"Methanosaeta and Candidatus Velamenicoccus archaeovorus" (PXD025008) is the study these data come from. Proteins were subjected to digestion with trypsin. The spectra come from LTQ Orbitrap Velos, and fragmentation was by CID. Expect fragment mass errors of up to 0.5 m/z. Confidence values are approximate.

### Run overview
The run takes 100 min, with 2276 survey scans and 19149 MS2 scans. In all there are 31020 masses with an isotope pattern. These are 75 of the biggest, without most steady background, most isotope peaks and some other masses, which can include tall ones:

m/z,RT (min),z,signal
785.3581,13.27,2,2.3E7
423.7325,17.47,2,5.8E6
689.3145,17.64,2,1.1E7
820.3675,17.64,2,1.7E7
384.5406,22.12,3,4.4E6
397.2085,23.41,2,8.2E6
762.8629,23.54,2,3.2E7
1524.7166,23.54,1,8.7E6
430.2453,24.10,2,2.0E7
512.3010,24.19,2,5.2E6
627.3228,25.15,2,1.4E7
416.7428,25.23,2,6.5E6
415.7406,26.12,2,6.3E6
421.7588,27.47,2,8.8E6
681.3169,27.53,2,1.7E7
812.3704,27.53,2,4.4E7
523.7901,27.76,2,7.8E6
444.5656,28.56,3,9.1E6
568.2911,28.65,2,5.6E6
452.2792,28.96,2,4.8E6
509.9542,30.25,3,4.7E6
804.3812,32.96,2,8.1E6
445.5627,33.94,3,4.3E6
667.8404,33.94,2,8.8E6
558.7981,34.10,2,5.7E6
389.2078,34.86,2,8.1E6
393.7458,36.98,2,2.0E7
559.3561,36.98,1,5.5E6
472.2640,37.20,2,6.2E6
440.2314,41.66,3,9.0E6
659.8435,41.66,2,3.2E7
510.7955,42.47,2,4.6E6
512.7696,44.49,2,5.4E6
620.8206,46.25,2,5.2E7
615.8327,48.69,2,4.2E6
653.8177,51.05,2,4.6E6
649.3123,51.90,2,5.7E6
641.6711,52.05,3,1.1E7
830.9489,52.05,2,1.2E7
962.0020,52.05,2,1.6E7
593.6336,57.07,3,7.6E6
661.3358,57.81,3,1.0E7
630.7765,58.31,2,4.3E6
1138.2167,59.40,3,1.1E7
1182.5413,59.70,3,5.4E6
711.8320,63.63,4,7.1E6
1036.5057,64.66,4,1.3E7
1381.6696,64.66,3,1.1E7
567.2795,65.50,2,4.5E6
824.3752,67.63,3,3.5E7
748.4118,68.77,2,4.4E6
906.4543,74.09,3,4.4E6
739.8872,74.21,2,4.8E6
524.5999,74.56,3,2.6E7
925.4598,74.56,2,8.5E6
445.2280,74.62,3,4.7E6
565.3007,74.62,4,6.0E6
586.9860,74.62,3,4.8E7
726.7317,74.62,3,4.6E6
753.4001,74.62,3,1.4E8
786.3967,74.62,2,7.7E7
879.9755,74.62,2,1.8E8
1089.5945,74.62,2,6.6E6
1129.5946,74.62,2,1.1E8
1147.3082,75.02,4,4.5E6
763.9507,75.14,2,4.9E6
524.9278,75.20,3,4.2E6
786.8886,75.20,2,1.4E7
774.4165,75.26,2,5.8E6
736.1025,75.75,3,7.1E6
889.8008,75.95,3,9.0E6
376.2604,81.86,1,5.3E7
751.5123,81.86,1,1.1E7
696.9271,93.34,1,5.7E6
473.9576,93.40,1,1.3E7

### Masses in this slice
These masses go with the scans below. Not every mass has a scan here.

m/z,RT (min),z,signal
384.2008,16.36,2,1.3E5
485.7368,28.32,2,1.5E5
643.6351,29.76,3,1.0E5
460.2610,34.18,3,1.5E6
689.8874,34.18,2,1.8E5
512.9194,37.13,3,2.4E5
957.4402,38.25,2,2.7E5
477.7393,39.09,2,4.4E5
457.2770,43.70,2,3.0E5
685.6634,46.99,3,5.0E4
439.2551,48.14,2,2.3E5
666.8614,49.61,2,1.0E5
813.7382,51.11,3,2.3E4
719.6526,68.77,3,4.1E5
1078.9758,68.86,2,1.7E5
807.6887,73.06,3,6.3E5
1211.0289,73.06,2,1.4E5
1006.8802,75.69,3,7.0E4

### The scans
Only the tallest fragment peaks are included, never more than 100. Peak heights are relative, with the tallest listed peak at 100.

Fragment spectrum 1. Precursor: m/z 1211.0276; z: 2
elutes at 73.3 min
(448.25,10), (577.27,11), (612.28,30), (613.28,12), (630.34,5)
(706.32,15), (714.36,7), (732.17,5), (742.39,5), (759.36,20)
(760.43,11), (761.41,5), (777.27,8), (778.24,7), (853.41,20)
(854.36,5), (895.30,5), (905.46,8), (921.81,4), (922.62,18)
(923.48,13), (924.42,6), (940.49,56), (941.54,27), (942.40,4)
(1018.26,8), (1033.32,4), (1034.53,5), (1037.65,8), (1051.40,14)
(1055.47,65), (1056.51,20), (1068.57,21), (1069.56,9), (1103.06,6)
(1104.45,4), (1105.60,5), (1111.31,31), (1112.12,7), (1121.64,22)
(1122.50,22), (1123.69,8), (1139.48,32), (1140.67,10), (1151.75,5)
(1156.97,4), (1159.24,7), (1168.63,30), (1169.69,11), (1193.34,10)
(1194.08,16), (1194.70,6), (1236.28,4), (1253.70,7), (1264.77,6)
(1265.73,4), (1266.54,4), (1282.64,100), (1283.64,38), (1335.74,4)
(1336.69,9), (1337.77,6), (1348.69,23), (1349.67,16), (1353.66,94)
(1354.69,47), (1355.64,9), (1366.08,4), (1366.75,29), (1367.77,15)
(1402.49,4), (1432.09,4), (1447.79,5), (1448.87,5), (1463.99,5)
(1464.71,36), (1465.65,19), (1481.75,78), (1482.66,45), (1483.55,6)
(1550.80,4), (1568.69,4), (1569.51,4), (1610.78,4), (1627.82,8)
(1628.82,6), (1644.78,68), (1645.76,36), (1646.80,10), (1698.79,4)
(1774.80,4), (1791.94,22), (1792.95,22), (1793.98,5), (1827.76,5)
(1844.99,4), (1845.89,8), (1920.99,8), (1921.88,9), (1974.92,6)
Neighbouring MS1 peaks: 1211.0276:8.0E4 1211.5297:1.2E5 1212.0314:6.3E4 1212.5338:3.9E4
Assignments:
448.25: y4+
577.27: y5+ +E
706.32: y6+ +E
853.41: y7+ +F
1055.47: y9+ +DS
1168.63: y10+ +L
1282.64: y11+ +N
1353.66: y12+ +A
1481.75: y13+ +Q
1644.78: y14+ +Y
1791.94: y15+ +F
1920.99: y16+ +E
1018.26: y17++ +N
1111.31: y18++ +W
630.34: b5+
777.27: b6+ +F
1068.57: b8+ +YQ
1139.48: b9+ +A
1253.70: b10+ +N
1366.75: b11+ +L
1568.69: b13+ +DS
1264.77: y11-H2O+
1335.74: y12-H2O+
1336.69: y12-NH3+
1627.82: y14-NH3+
1774.80: y15-NH3+
612.28: b5-H2O+
759.36: b6-H2O+
1051.40: b8-NH3+
1121.64: b9-H2O+
1348.69: b11-H2O+
1550.80: b13-H2O+
1698.79: b14-NH3+
1827.76: b15-NH3+
940.49: y8+ or b7+
1464.71: b12-NH3+ or y13-NH3+
854.36: y7+ M+1
1056.51: y9+ M+1
1069.56: b8+ M+1
1140.67: b9+ M+1
1169.69: y10+ M+1
1265.73: y11-H2O+ M+1
1283.64: y11+ M+1
1337.77: y12-NH3+ M+1
1354.69: y12+ M+1
1367.77: b11+ M+1
1482.66: y13+ M+1
1569.51: b13+ M+1
1628.82: y14-NH3+ M+1
1645.76: y14+ M+1
1792.95: y15+ M+1
1921.88: y16+ M+1
Hits: {"EAWNEFYQANLDSFEETAEK": 0.99}

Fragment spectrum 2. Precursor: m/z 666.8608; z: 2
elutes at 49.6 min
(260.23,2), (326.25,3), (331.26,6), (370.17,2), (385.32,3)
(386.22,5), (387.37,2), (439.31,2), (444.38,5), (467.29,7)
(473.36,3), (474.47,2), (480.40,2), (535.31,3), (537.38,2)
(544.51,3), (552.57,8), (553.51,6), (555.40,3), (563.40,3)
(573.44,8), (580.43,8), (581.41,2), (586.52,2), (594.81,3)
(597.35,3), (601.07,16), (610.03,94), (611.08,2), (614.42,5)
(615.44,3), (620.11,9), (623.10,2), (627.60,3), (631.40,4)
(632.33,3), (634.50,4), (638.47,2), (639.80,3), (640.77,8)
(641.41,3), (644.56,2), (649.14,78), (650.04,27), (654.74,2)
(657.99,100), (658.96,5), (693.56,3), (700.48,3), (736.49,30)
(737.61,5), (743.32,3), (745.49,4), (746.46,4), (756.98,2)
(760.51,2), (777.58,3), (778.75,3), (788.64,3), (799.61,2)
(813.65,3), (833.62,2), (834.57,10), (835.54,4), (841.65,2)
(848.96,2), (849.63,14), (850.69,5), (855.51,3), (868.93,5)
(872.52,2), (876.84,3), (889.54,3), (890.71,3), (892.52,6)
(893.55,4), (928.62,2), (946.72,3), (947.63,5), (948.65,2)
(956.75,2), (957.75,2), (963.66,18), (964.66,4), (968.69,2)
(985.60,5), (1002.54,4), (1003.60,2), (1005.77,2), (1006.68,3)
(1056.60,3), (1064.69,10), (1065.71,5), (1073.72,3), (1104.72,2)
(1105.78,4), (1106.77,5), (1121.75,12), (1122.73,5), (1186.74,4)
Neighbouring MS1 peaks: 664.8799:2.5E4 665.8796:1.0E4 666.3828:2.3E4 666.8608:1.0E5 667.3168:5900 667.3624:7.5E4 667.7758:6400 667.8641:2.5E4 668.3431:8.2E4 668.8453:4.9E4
Assignments:
260.23: y2+ +LK
331.26: y3+ +A
444.38: y4+ +I
573.44: y5+ +E
736.49: y6+ +Y
849.63: y7+ +L
963.66: y8+ +N
1064.69: y9+ +T
1121.75: y10+ +G
610.03: y11++ +P
370.17: b4+
597.35: b6+ +NL
760.51: b7+ +Y
889.54: b8+ +E
1002.54: b9+ +I
1186.74: b11+ +AL
555.40: y5-H2O+
1104.72: y10-NH3+
552.57: y10-H2O++
601.07: y11-H2O++
467.29: b5-NH3+
580.43: b6-NH3+
872.52: b8-NH3+
985.60: b9-NH3+
1056.60: b10-NH3+
657.99: p-H2O++
581.41: b6-NH3+ M+1
737.61: y6+ M+1
850.69: y7+ M+1
964.66: y8+ M+1
1003.60: b9+ M+1
1065.71: y9+ M+1
1122.73: y10+ M+1
Hits: {"NPGTNLYEIALK": 0.99}

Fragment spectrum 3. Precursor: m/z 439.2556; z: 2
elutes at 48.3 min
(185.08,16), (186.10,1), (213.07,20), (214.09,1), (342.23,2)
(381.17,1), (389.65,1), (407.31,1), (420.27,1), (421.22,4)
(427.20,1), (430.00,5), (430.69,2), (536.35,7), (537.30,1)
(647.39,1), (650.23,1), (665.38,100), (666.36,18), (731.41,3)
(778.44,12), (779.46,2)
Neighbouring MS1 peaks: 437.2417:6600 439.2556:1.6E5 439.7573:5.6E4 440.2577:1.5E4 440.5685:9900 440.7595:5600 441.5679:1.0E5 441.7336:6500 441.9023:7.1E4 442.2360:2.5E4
Assignments:
407.31: y3+ +FLK
536.35: y4+ +E
665.38: y5+ +E
778.44: y6+ +L
213.07: b2+ +VL
342.23: b3+ +E
731.41: b6+ +EFL
647.39: y5-H2O+
185.08: a2+
537.30: y4+ M+1
666.36: y5+ M+1
779.46: y6+ M+1
Hits: {"VLEEFLK": 0.99}

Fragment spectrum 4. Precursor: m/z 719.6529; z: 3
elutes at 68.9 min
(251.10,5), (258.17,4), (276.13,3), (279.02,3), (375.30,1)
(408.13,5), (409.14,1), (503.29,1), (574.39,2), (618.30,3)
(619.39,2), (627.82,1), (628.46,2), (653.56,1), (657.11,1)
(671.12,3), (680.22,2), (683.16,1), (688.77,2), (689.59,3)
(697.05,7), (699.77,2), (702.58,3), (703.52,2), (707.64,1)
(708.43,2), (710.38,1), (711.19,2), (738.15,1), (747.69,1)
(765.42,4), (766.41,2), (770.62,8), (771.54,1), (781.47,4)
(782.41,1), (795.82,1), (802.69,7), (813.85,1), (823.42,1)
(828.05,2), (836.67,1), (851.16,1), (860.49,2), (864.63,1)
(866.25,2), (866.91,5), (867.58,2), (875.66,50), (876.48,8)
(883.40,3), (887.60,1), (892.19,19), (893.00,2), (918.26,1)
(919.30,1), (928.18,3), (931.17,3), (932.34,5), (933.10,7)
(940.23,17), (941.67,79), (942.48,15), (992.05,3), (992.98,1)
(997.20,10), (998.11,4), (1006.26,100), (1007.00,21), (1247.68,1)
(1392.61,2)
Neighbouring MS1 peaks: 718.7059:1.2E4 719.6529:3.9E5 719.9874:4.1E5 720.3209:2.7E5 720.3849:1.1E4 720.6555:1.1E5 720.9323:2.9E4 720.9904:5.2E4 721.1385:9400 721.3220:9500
Assignments:
276.13: y2+ +EQ
765.42: y6+
875.66: y14++
940.23: y15++ +E
279.02: b2+ +DY
408.13: b3+ +E
781.47: b6+ +PLY
1392.61: b11+
697.05: b11++
892.19: b14++ +FDQ
941.67: b15++ +V
1006.26: b16++ +E
258.17: y2-H2O+
932.34: b15-H2O++
997.20: b16-H2O++
251.10: a2+
409.14: b3+ M+1
766.41: y6+ M+1
782.41: b6+ M+1
Hits: {"DYEPLYHPDYVFDQVEQ": 0.99}

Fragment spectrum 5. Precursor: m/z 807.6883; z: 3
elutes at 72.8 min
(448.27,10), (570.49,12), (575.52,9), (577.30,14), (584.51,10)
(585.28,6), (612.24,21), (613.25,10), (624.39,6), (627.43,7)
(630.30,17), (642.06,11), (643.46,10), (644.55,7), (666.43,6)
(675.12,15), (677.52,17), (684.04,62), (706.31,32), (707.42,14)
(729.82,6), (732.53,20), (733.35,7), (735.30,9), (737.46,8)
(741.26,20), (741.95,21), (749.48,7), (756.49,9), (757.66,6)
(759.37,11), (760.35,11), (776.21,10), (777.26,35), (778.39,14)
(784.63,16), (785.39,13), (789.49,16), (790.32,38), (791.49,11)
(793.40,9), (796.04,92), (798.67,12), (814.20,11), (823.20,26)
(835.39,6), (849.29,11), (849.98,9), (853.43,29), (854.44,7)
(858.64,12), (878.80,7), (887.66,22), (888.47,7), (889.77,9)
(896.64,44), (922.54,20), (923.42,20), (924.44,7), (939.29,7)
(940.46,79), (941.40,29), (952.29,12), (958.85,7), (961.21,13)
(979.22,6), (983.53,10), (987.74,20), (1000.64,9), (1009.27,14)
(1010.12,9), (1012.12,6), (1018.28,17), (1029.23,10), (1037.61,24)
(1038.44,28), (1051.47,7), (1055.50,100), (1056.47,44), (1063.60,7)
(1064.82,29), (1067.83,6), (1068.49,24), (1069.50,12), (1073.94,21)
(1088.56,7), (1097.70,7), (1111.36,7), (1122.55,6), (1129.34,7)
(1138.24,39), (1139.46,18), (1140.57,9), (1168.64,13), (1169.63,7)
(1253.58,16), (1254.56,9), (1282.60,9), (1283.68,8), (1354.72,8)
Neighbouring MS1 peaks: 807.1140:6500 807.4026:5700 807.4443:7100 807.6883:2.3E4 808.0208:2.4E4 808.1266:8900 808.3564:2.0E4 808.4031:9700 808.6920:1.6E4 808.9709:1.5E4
The same neutral mass as scan 1, at another charge and at about the same time. The peaks in common include that scan's y4+, y5+, y6+, y7+, y9+, y10+, y11+ and y17++.
Assignments:
448.27: y4+
577.30: y5+ +E
706.31: y6+ +E
853.43: y7+ +F
1055.50: y9+ +DS
1168.64: y10+ +L
1282.60: y11+ +N
642.06: y11++
677.52: y12++ +A
823.20: y14++ +YQ
896.64: y15++ +F
961.21: y16++ +E
1018.28: y17++ +N
630.30: b5+
777.26: b6+ +F
1068.49: b8+ +YQ
1253.58: b10+ +AN
627.43: b10++
684.04: b11++ +L
858.64: b14++ +DSF
987.74: b16++ +EE
1073.94: b18++ +TA
1138.24: b19++ +E
835.39: y7-H2O+
612.24: b5-H2O+
759.37: b6-H2O+
1051.47: b8-NH3+
1122.55: b9-NH3+
732.53: b12-H2O++ or y13-H2O++
741.26: b12++ or y13++
940.46: y8+ or b7+
707.42: y6+ M+1
778.39: b6+ M+1
854.44: y7+ M+1
1056.47: y9+ M+1
1069.50: b8+ M+1
1169.63: y10+ M+1
1254.56: b10+ M+1
1283.68: y11+ M+1
Hits: {"EAWNEFYQANLDSFEETAEK": 0.99}

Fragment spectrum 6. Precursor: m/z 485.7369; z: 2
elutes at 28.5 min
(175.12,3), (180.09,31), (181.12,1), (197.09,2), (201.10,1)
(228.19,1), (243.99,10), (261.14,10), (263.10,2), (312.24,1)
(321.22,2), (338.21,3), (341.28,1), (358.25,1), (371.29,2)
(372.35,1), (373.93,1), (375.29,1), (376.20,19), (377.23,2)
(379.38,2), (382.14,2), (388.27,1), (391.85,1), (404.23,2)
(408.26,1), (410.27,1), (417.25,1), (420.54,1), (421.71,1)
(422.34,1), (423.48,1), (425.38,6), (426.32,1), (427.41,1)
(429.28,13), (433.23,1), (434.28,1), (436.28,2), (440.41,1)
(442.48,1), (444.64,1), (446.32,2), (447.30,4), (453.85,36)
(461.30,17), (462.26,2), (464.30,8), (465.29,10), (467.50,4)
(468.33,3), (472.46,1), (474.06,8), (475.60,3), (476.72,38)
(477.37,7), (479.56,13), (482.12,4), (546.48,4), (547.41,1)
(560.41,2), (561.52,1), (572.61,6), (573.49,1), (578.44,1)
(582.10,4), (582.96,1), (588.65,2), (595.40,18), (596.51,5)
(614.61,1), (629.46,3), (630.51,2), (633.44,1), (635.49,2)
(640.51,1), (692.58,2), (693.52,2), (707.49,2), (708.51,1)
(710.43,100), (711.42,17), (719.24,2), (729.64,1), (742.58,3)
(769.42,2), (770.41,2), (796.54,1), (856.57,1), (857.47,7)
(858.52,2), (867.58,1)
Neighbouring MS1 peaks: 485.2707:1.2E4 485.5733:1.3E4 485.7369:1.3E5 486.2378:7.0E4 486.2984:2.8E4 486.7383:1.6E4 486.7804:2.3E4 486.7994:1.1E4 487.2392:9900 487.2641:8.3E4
Assignments:
175.12: y1+ +R
338.21: y2+ +Y
425.38: y3+ +S
595.40: y5+ +IG
710.43: y6+ +D
857.47: y7+ +M[+15.9949]
429.28: y7++
261.14: b2+ +LM[+15.9949]
376.20: b3+ +D
546.48: b5+ +IG
321.22: y2-NH3+
464.30: y4-H2O+
465.29: y4-NH3+
461.30: a4+
476.72: p-H2O++
377.23: b3+ M+1
426.32: y3+ M+1
547.41: b5+ M+1
596.51: y5+ M+1
711.42: y6+ M+1
858.52: y7+ M+1
Hits: {"LM[+15.9949]DIGSYR": 0.99}

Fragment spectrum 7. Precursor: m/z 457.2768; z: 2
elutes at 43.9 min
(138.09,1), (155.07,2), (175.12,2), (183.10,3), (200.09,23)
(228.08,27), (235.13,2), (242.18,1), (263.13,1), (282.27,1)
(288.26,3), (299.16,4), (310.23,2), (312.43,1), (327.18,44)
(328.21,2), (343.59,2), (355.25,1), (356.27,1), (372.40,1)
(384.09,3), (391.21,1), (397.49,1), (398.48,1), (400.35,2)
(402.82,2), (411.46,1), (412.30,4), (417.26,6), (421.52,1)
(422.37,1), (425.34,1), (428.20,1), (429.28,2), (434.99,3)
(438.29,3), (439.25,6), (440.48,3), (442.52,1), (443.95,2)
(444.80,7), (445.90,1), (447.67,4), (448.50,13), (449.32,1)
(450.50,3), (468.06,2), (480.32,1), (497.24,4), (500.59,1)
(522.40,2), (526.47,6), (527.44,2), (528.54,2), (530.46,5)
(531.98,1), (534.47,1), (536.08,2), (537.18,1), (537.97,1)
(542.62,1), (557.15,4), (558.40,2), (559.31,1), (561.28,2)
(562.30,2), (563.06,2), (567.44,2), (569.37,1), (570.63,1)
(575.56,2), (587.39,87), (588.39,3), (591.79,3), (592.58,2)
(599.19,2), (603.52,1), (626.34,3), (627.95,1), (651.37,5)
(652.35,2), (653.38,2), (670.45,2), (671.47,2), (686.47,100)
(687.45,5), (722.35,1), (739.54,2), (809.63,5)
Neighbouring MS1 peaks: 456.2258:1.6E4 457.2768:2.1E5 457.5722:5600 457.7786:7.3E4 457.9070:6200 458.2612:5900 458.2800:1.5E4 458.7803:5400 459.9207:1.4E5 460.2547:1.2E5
Assignments:
288.26: y2+ +IR
417.26: y3+ +E
530.46: y4+ +L
587.39: y5+ +G
686.47: y6+ +V
228.08: b2+ +NL
327.18: b3+ +V
497.24: b5+ +GL
626.34: b6+ +E
200.09: a2+
299.16: a3+
448.50: p-H2O++
588.39: y5+ M+1
687.45: y6+ M+1
Hits: {"NLVGLEIR": 0.99}

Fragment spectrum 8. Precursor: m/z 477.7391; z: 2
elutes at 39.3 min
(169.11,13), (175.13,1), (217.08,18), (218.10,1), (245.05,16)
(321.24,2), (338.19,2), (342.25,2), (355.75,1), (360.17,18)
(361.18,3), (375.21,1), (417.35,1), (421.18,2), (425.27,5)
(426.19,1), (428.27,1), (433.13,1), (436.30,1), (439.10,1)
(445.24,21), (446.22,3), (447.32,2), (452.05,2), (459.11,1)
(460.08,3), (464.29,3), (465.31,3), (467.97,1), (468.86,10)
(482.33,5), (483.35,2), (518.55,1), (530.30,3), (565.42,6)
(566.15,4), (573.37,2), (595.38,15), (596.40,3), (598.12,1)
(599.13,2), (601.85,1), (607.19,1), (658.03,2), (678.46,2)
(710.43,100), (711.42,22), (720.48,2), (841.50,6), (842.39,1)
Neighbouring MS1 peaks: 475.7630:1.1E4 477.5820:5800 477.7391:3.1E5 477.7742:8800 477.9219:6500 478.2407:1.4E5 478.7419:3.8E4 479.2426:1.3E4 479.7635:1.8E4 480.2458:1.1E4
Compared with scan 6, the neutral mass is about 16.00 Da lighter. Shared peaks include scan 6's y2+, y3+, y5+ and y6+. Shifted by that mass, divided by the ion's charge: scan 6's b2+ to 245.05, b3+ to 360.17, b5+ to 530.30, y7+ to 841.50, y7++ to 421.18.
Assignments:
338.19: y2+ +YR
425.27: y3+ +S
482.33: y4+ +G
595.38: y5+ +I
710.43: y6+ +D
841.50: y7+ +M
421.18: y7++
245.05: b2+ +LM
360.17: b3+ +D
530.30: b5+ +IG
464.29: y4-H2O+
342.25: b3-H2O+
217.08: a2+
445.24: a4+
468.86: p-H2O++
361.18: b3+ M+1
426.19: y3+ M+1
483.35: y4+ M+1
596.40: y5+ M+1
711.42: y6+ M+1
842.39: y7+ M+1
Hits: {"LMDIGSYR": 0.99}

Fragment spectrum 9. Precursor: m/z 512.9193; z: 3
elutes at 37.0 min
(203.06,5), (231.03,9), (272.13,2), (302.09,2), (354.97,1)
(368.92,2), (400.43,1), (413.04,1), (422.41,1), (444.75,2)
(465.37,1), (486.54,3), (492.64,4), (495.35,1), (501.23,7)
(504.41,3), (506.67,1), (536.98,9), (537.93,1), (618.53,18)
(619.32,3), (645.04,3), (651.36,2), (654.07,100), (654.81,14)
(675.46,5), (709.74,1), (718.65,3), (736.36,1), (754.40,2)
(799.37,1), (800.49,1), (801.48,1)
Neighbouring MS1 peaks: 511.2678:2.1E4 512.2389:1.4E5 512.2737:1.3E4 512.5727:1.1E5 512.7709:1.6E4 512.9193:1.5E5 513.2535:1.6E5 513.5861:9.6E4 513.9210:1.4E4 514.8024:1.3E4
Assignments:
486.54: y8++
536.98: y9++ +T
618.53: y10++ +Y
654.07: y11++ +A
718.65: y12++ +E
231.03: b2+ +TE
302.09: b3+ +A
645.04: y11-H2O++
203.06: a2+
Hits: {"TEAYTQVHVFGER": 0.99}

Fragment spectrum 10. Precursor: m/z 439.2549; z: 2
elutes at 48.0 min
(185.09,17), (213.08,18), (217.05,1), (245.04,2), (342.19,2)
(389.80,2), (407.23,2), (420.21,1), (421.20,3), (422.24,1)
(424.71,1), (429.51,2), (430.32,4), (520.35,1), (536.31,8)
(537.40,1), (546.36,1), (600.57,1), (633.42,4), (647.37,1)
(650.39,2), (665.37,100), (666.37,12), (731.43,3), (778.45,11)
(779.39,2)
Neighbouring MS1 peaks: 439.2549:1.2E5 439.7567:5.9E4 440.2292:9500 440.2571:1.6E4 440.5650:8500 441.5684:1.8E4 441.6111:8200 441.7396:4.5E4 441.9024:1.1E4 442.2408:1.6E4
The same precursor as scan 3 and at about the same time. The peaks in common include scan 3's b2+, b3+, b6+, y3+, y4+, y5+ and y6+.
Assignments:
407.23: y3+ +FLK
536.31: y4+ +E
665.37: y5+ +E
778.45: y6+ +L
389.80: y6++
213.08: b2+ +VL
342.19: b3+ +E
731.43: b6+ +EFL
185.09: a2+
430.32: p-H2O++
537.40: y4+ M+1
666.37: y5+ M+1
779.39: y6+ M+1
Hits: {"VLEEFLK": 0.99}

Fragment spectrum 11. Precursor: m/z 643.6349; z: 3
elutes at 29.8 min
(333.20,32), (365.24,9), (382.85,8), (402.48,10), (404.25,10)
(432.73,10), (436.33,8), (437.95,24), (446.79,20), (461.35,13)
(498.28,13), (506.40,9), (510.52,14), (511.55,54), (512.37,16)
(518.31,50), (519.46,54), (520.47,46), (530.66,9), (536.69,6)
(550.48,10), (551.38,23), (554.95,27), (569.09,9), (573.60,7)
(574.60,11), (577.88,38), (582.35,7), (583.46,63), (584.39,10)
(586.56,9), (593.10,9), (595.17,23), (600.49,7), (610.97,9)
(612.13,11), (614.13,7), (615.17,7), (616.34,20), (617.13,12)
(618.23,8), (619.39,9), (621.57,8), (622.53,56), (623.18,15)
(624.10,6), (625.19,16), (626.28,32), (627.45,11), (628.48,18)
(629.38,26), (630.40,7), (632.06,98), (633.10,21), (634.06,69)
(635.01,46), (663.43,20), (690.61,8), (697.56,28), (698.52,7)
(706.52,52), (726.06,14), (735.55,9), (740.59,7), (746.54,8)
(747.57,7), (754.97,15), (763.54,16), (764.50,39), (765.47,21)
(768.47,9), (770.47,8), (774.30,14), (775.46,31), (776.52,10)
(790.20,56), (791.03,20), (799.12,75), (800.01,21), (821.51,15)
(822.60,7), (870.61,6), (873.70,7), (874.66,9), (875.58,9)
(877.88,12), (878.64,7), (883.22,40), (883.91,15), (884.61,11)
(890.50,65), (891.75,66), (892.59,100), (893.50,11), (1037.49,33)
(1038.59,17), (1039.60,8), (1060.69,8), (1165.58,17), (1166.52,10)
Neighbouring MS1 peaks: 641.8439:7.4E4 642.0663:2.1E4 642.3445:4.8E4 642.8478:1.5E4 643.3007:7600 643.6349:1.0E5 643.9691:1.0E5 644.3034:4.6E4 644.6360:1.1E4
Assignments:
333.20: y2+ +WK
404.25: y3+ +A
461.35: y4+ +G
518.31: y5+ +G
775.46: y7+ +EQ
890.50: y8+ +D
1037.49: y9+ +M[+15.9949]
519.46: y9++
554.95: y10++ +A
1165.58: y11+ +G
583.46: y11++
634.06: y12++ +T
690.61: y13++ +L
365.24: b4+
436.33: b5+ +A
663.43: b7+ +NL
764.50: b8+ +T
382.85: b8++
821.51: b9+ +G
446.79: b10++ +A
577.88: b12++ +M[+15.9949]D
706.52: b14++ +EQ
763.54: b16++ +GG
799.12: b17++ +A
629.38: y6-NH3+
746.54: b8-H2O+
402.48: b9-H2O++
437.95: b10-H2O++
697.56: b14-H2O++
726.06: b15-H2O++
630.40: y6-NH3+ M+1
765.47: b8+ M+1
776.52: y7+ M+1
822.60: b9+ M+1
1038.59: y9+ M+1
1166.52: y11+ M+1
Hits: {"AGHVANLTGAM[+15.9949]DEQGGAWK": 0.99}

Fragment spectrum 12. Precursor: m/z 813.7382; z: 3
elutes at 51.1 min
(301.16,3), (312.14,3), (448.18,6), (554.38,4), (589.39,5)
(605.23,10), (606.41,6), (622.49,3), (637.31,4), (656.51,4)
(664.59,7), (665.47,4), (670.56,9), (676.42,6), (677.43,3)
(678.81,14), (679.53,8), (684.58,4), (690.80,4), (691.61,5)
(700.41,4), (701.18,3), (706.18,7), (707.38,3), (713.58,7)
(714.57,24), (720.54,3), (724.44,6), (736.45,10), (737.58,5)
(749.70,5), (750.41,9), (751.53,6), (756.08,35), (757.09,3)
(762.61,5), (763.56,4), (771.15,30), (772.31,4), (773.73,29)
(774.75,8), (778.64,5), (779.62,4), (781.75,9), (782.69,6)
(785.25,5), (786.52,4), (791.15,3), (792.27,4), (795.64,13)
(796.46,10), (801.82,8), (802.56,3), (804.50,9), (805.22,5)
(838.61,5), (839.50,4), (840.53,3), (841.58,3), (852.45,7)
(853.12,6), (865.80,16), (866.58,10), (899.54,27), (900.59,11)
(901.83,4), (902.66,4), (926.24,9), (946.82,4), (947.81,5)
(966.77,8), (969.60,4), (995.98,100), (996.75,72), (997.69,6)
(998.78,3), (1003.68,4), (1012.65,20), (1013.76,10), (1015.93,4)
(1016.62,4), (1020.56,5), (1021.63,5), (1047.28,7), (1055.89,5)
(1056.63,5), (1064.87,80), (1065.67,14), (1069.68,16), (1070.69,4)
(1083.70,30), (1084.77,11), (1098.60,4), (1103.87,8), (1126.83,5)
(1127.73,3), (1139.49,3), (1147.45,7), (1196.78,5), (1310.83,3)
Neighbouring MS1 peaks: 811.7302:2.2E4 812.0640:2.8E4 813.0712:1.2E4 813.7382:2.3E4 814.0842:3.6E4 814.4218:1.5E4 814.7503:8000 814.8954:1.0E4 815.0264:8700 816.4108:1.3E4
Assignments: none
Hits: no reliable match

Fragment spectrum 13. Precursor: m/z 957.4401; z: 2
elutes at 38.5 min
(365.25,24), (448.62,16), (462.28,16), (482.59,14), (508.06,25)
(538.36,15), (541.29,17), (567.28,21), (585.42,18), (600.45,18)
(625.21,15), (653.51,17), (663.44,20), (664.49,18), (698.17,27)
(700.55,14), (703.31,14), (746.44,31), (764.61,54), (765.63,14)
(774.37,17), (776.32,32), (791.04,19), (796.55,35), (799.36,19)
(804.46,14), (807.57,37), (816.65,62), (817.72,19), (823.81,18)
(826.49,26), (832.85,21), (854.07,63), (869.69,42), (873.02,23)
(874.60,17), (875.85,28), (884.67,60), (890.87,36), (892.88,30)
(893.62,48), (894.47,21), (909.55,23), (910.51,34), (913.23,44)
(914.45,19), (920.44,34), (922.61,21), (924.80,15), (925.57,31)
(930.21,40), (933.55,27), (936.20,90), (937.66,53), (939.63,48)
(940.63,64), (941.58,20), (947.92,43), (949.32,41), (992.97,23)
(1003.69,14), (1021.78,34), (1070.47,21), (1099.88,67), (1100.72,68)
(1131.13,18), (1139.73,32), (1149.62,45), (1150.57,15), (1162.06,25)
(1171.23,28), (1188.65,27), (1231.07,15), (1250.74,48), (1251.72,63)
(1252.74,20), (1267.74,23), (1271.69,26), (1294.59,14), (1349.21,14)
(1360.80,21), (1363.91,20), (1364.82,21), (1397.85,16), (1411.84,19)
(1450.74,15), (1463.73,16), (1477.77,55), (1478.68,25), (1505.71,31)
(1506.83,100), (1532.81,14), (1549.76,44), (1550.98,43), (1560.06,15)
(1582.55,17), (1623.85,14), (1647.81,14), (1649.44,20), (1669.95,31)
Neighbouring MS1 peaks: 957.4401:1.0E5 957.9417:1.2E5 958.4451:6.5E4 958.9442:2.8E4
Assignments:
776.32: y7+
1251.72: y12+
1364.82: y13+ +L
1549.76: y15+ +AN
893.62: y17++ +HV
365.25: b4+
663.44: b7+ +ANL
764.61: b8+ +T
1267.74: b13+
1532.81: y15-NH3+
746.44: b8-H2O+
804.46: b9-NH3+
874.60: b10-H2O+ or y8-NH3+
884.67: b18++ or y17-H2O++
765.63: b8+ M+1
1252.74: y12+ M+1
Hits: {"AGHVANLTGAMDEQ[+0.9840]GGAWK": 0.30, "AGHVAN[+0.9840]LTGAMDEQGGAWK": 0.25}
The fragments leave the site open.

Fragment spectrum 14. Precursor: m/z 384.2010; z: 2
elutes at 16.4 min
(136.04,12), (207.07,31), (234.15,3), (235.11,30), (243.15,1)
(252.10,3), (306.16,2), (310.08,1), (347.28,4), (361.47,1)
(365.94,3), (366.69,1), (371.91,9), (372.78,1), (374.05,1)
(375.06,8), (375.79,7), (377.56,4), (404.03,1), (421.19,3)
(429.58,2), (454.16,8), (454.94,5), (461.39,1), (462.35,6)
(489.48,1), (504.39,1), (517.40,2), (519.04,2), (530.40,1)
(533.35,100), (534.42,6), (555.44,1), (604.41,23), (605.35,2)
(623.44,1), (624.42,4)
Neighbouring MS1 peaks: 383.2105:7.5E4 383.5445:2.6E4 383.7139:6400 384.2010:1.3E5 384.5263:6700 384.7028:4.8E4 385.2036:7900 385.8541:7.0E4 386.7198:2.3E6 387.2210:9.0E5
Assignments:
234.15: y2+ +SK
347.28: y3+ +L
462.35: y4+ +D
533.35: y5+ +A
604.41: y6+ +A
235.11: b2+ +YA
306.16: b3+ +A
421.19: b4+ +D
207.07: a2+
375.06: p-H2O++
605.35: y6+ M+1
Hits: {"YAADLSK": 0.99}

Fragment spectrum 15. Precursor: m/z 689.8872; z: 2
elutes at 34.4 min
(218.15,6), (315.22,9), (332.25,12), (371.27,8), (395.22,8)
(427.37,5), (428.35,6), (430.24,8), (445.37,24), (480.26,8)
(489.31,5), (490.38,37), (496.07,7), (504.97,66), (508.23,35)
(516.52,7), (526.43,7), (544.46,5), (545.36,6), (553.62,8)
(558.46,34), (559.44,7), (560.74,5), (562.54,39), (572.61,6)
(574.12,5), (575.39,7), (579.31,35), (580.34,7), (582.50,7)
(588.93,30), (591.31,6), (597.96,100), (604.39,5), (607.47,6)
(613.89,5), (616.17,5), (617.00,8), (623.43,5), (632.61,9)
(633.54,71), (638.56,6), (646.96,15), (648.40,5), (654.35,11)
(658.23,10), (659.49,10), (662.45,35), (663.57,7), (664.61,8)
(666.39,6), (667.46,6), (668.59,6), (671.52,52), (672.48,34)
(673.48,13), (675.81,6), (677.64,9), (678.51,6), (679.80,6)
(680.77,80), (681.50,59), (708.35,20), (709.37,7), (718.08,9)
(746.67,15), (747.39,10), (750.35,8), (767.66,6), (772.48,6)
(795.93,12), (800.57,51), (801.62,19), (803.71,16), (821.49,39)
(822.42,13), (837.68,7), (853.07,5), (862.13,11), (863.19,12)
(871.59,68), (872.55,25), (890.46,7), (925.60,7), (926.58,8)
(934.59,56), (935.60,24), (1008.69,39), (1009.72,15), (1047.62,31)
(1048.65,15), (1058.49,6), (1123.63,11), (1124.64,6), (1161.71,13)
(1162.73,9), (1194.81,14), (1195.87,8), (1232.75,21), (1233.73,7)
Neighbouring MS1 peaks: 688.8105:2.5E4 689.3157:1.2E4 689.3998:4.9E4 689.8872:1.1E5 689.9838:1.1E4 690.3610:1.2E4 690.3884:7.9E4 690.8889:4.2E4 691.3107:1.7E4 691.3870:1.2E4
Assignments:
218.15: y2+ +AK
332.25: y3+ +N
445.37: y4+ +L
558.46: y5+ +I
671.52: y6+ +I
800.57: y7+ +E
871.59: y8+ +A
1008.69: y9+ +H
504.97: y9++
1123.63: y10+ +D
562.54: y10++
1194.81: y11+ +A
597.96: y11++
633.54: y12++ +A
371.27: b4+
508.23: b5+ +H
579.31: b6+ +A
708.35: b7+ +E
821.49: b8+ +I
934.59: b9+ +I
1047.62: b10+ +L
1161.71: b11+ +N
1232.75: b12+ +A
315.22: y3-NH3+
428.35: y4-NH3+
490.38: b5-H2O+
480.26: a5+
680.77: p-H2O++
559.44: y5+ M+1
580.34: b6+ M+1
709.37: b7+ M+1
801.62: y7+ M+1
822.42: b8+ M+1
872.55: y8+ M+1
935.60: b9+ M+1
1009.72: y9+ M+1
1048.65: b10+ M+1
1124.64: y10+ M+1
1162.73: b11+ M+1
1195.87: y11+ M+1
1233.73: b12+ M+1
Hits: {"IAADHAEIILNAK": 0.99}

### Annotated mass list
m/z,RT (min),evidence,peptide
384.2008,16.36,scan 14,YAADLSK
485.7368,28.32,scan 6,LM[+15.9949]DIGSYR
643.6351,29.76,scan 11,AGHVANLTGAM[+15.9949]DEQGGAWK
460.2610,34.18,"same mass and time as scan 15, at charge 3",IAADHAEIILNAK
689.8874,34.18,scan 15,IAADHAEIILNAK
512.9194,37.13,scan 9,TEAYTQVHVFGER
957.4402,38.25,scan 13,AGHVANLTGAMDEQ[+0.9840]GGAWK (only a guess)
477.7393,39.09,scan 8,LMDIGSYR
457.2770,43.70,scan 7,NLVGLEIR
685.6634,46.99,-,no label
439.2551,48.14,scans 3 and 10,VLEEFLK
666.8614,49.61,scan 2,NPGTNLYEIALK
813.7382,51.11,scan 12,no label
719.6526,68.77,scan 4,DYEPLYHPDYVFDQVEQ
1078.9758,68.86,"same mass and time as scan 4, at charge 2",DYEPLYHPDYVFDQVEQ
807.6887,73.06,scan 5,EAWNEFYQANLDSFEETAEK
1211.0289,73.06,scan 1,EAWNEFYQANLDSFEETAEK
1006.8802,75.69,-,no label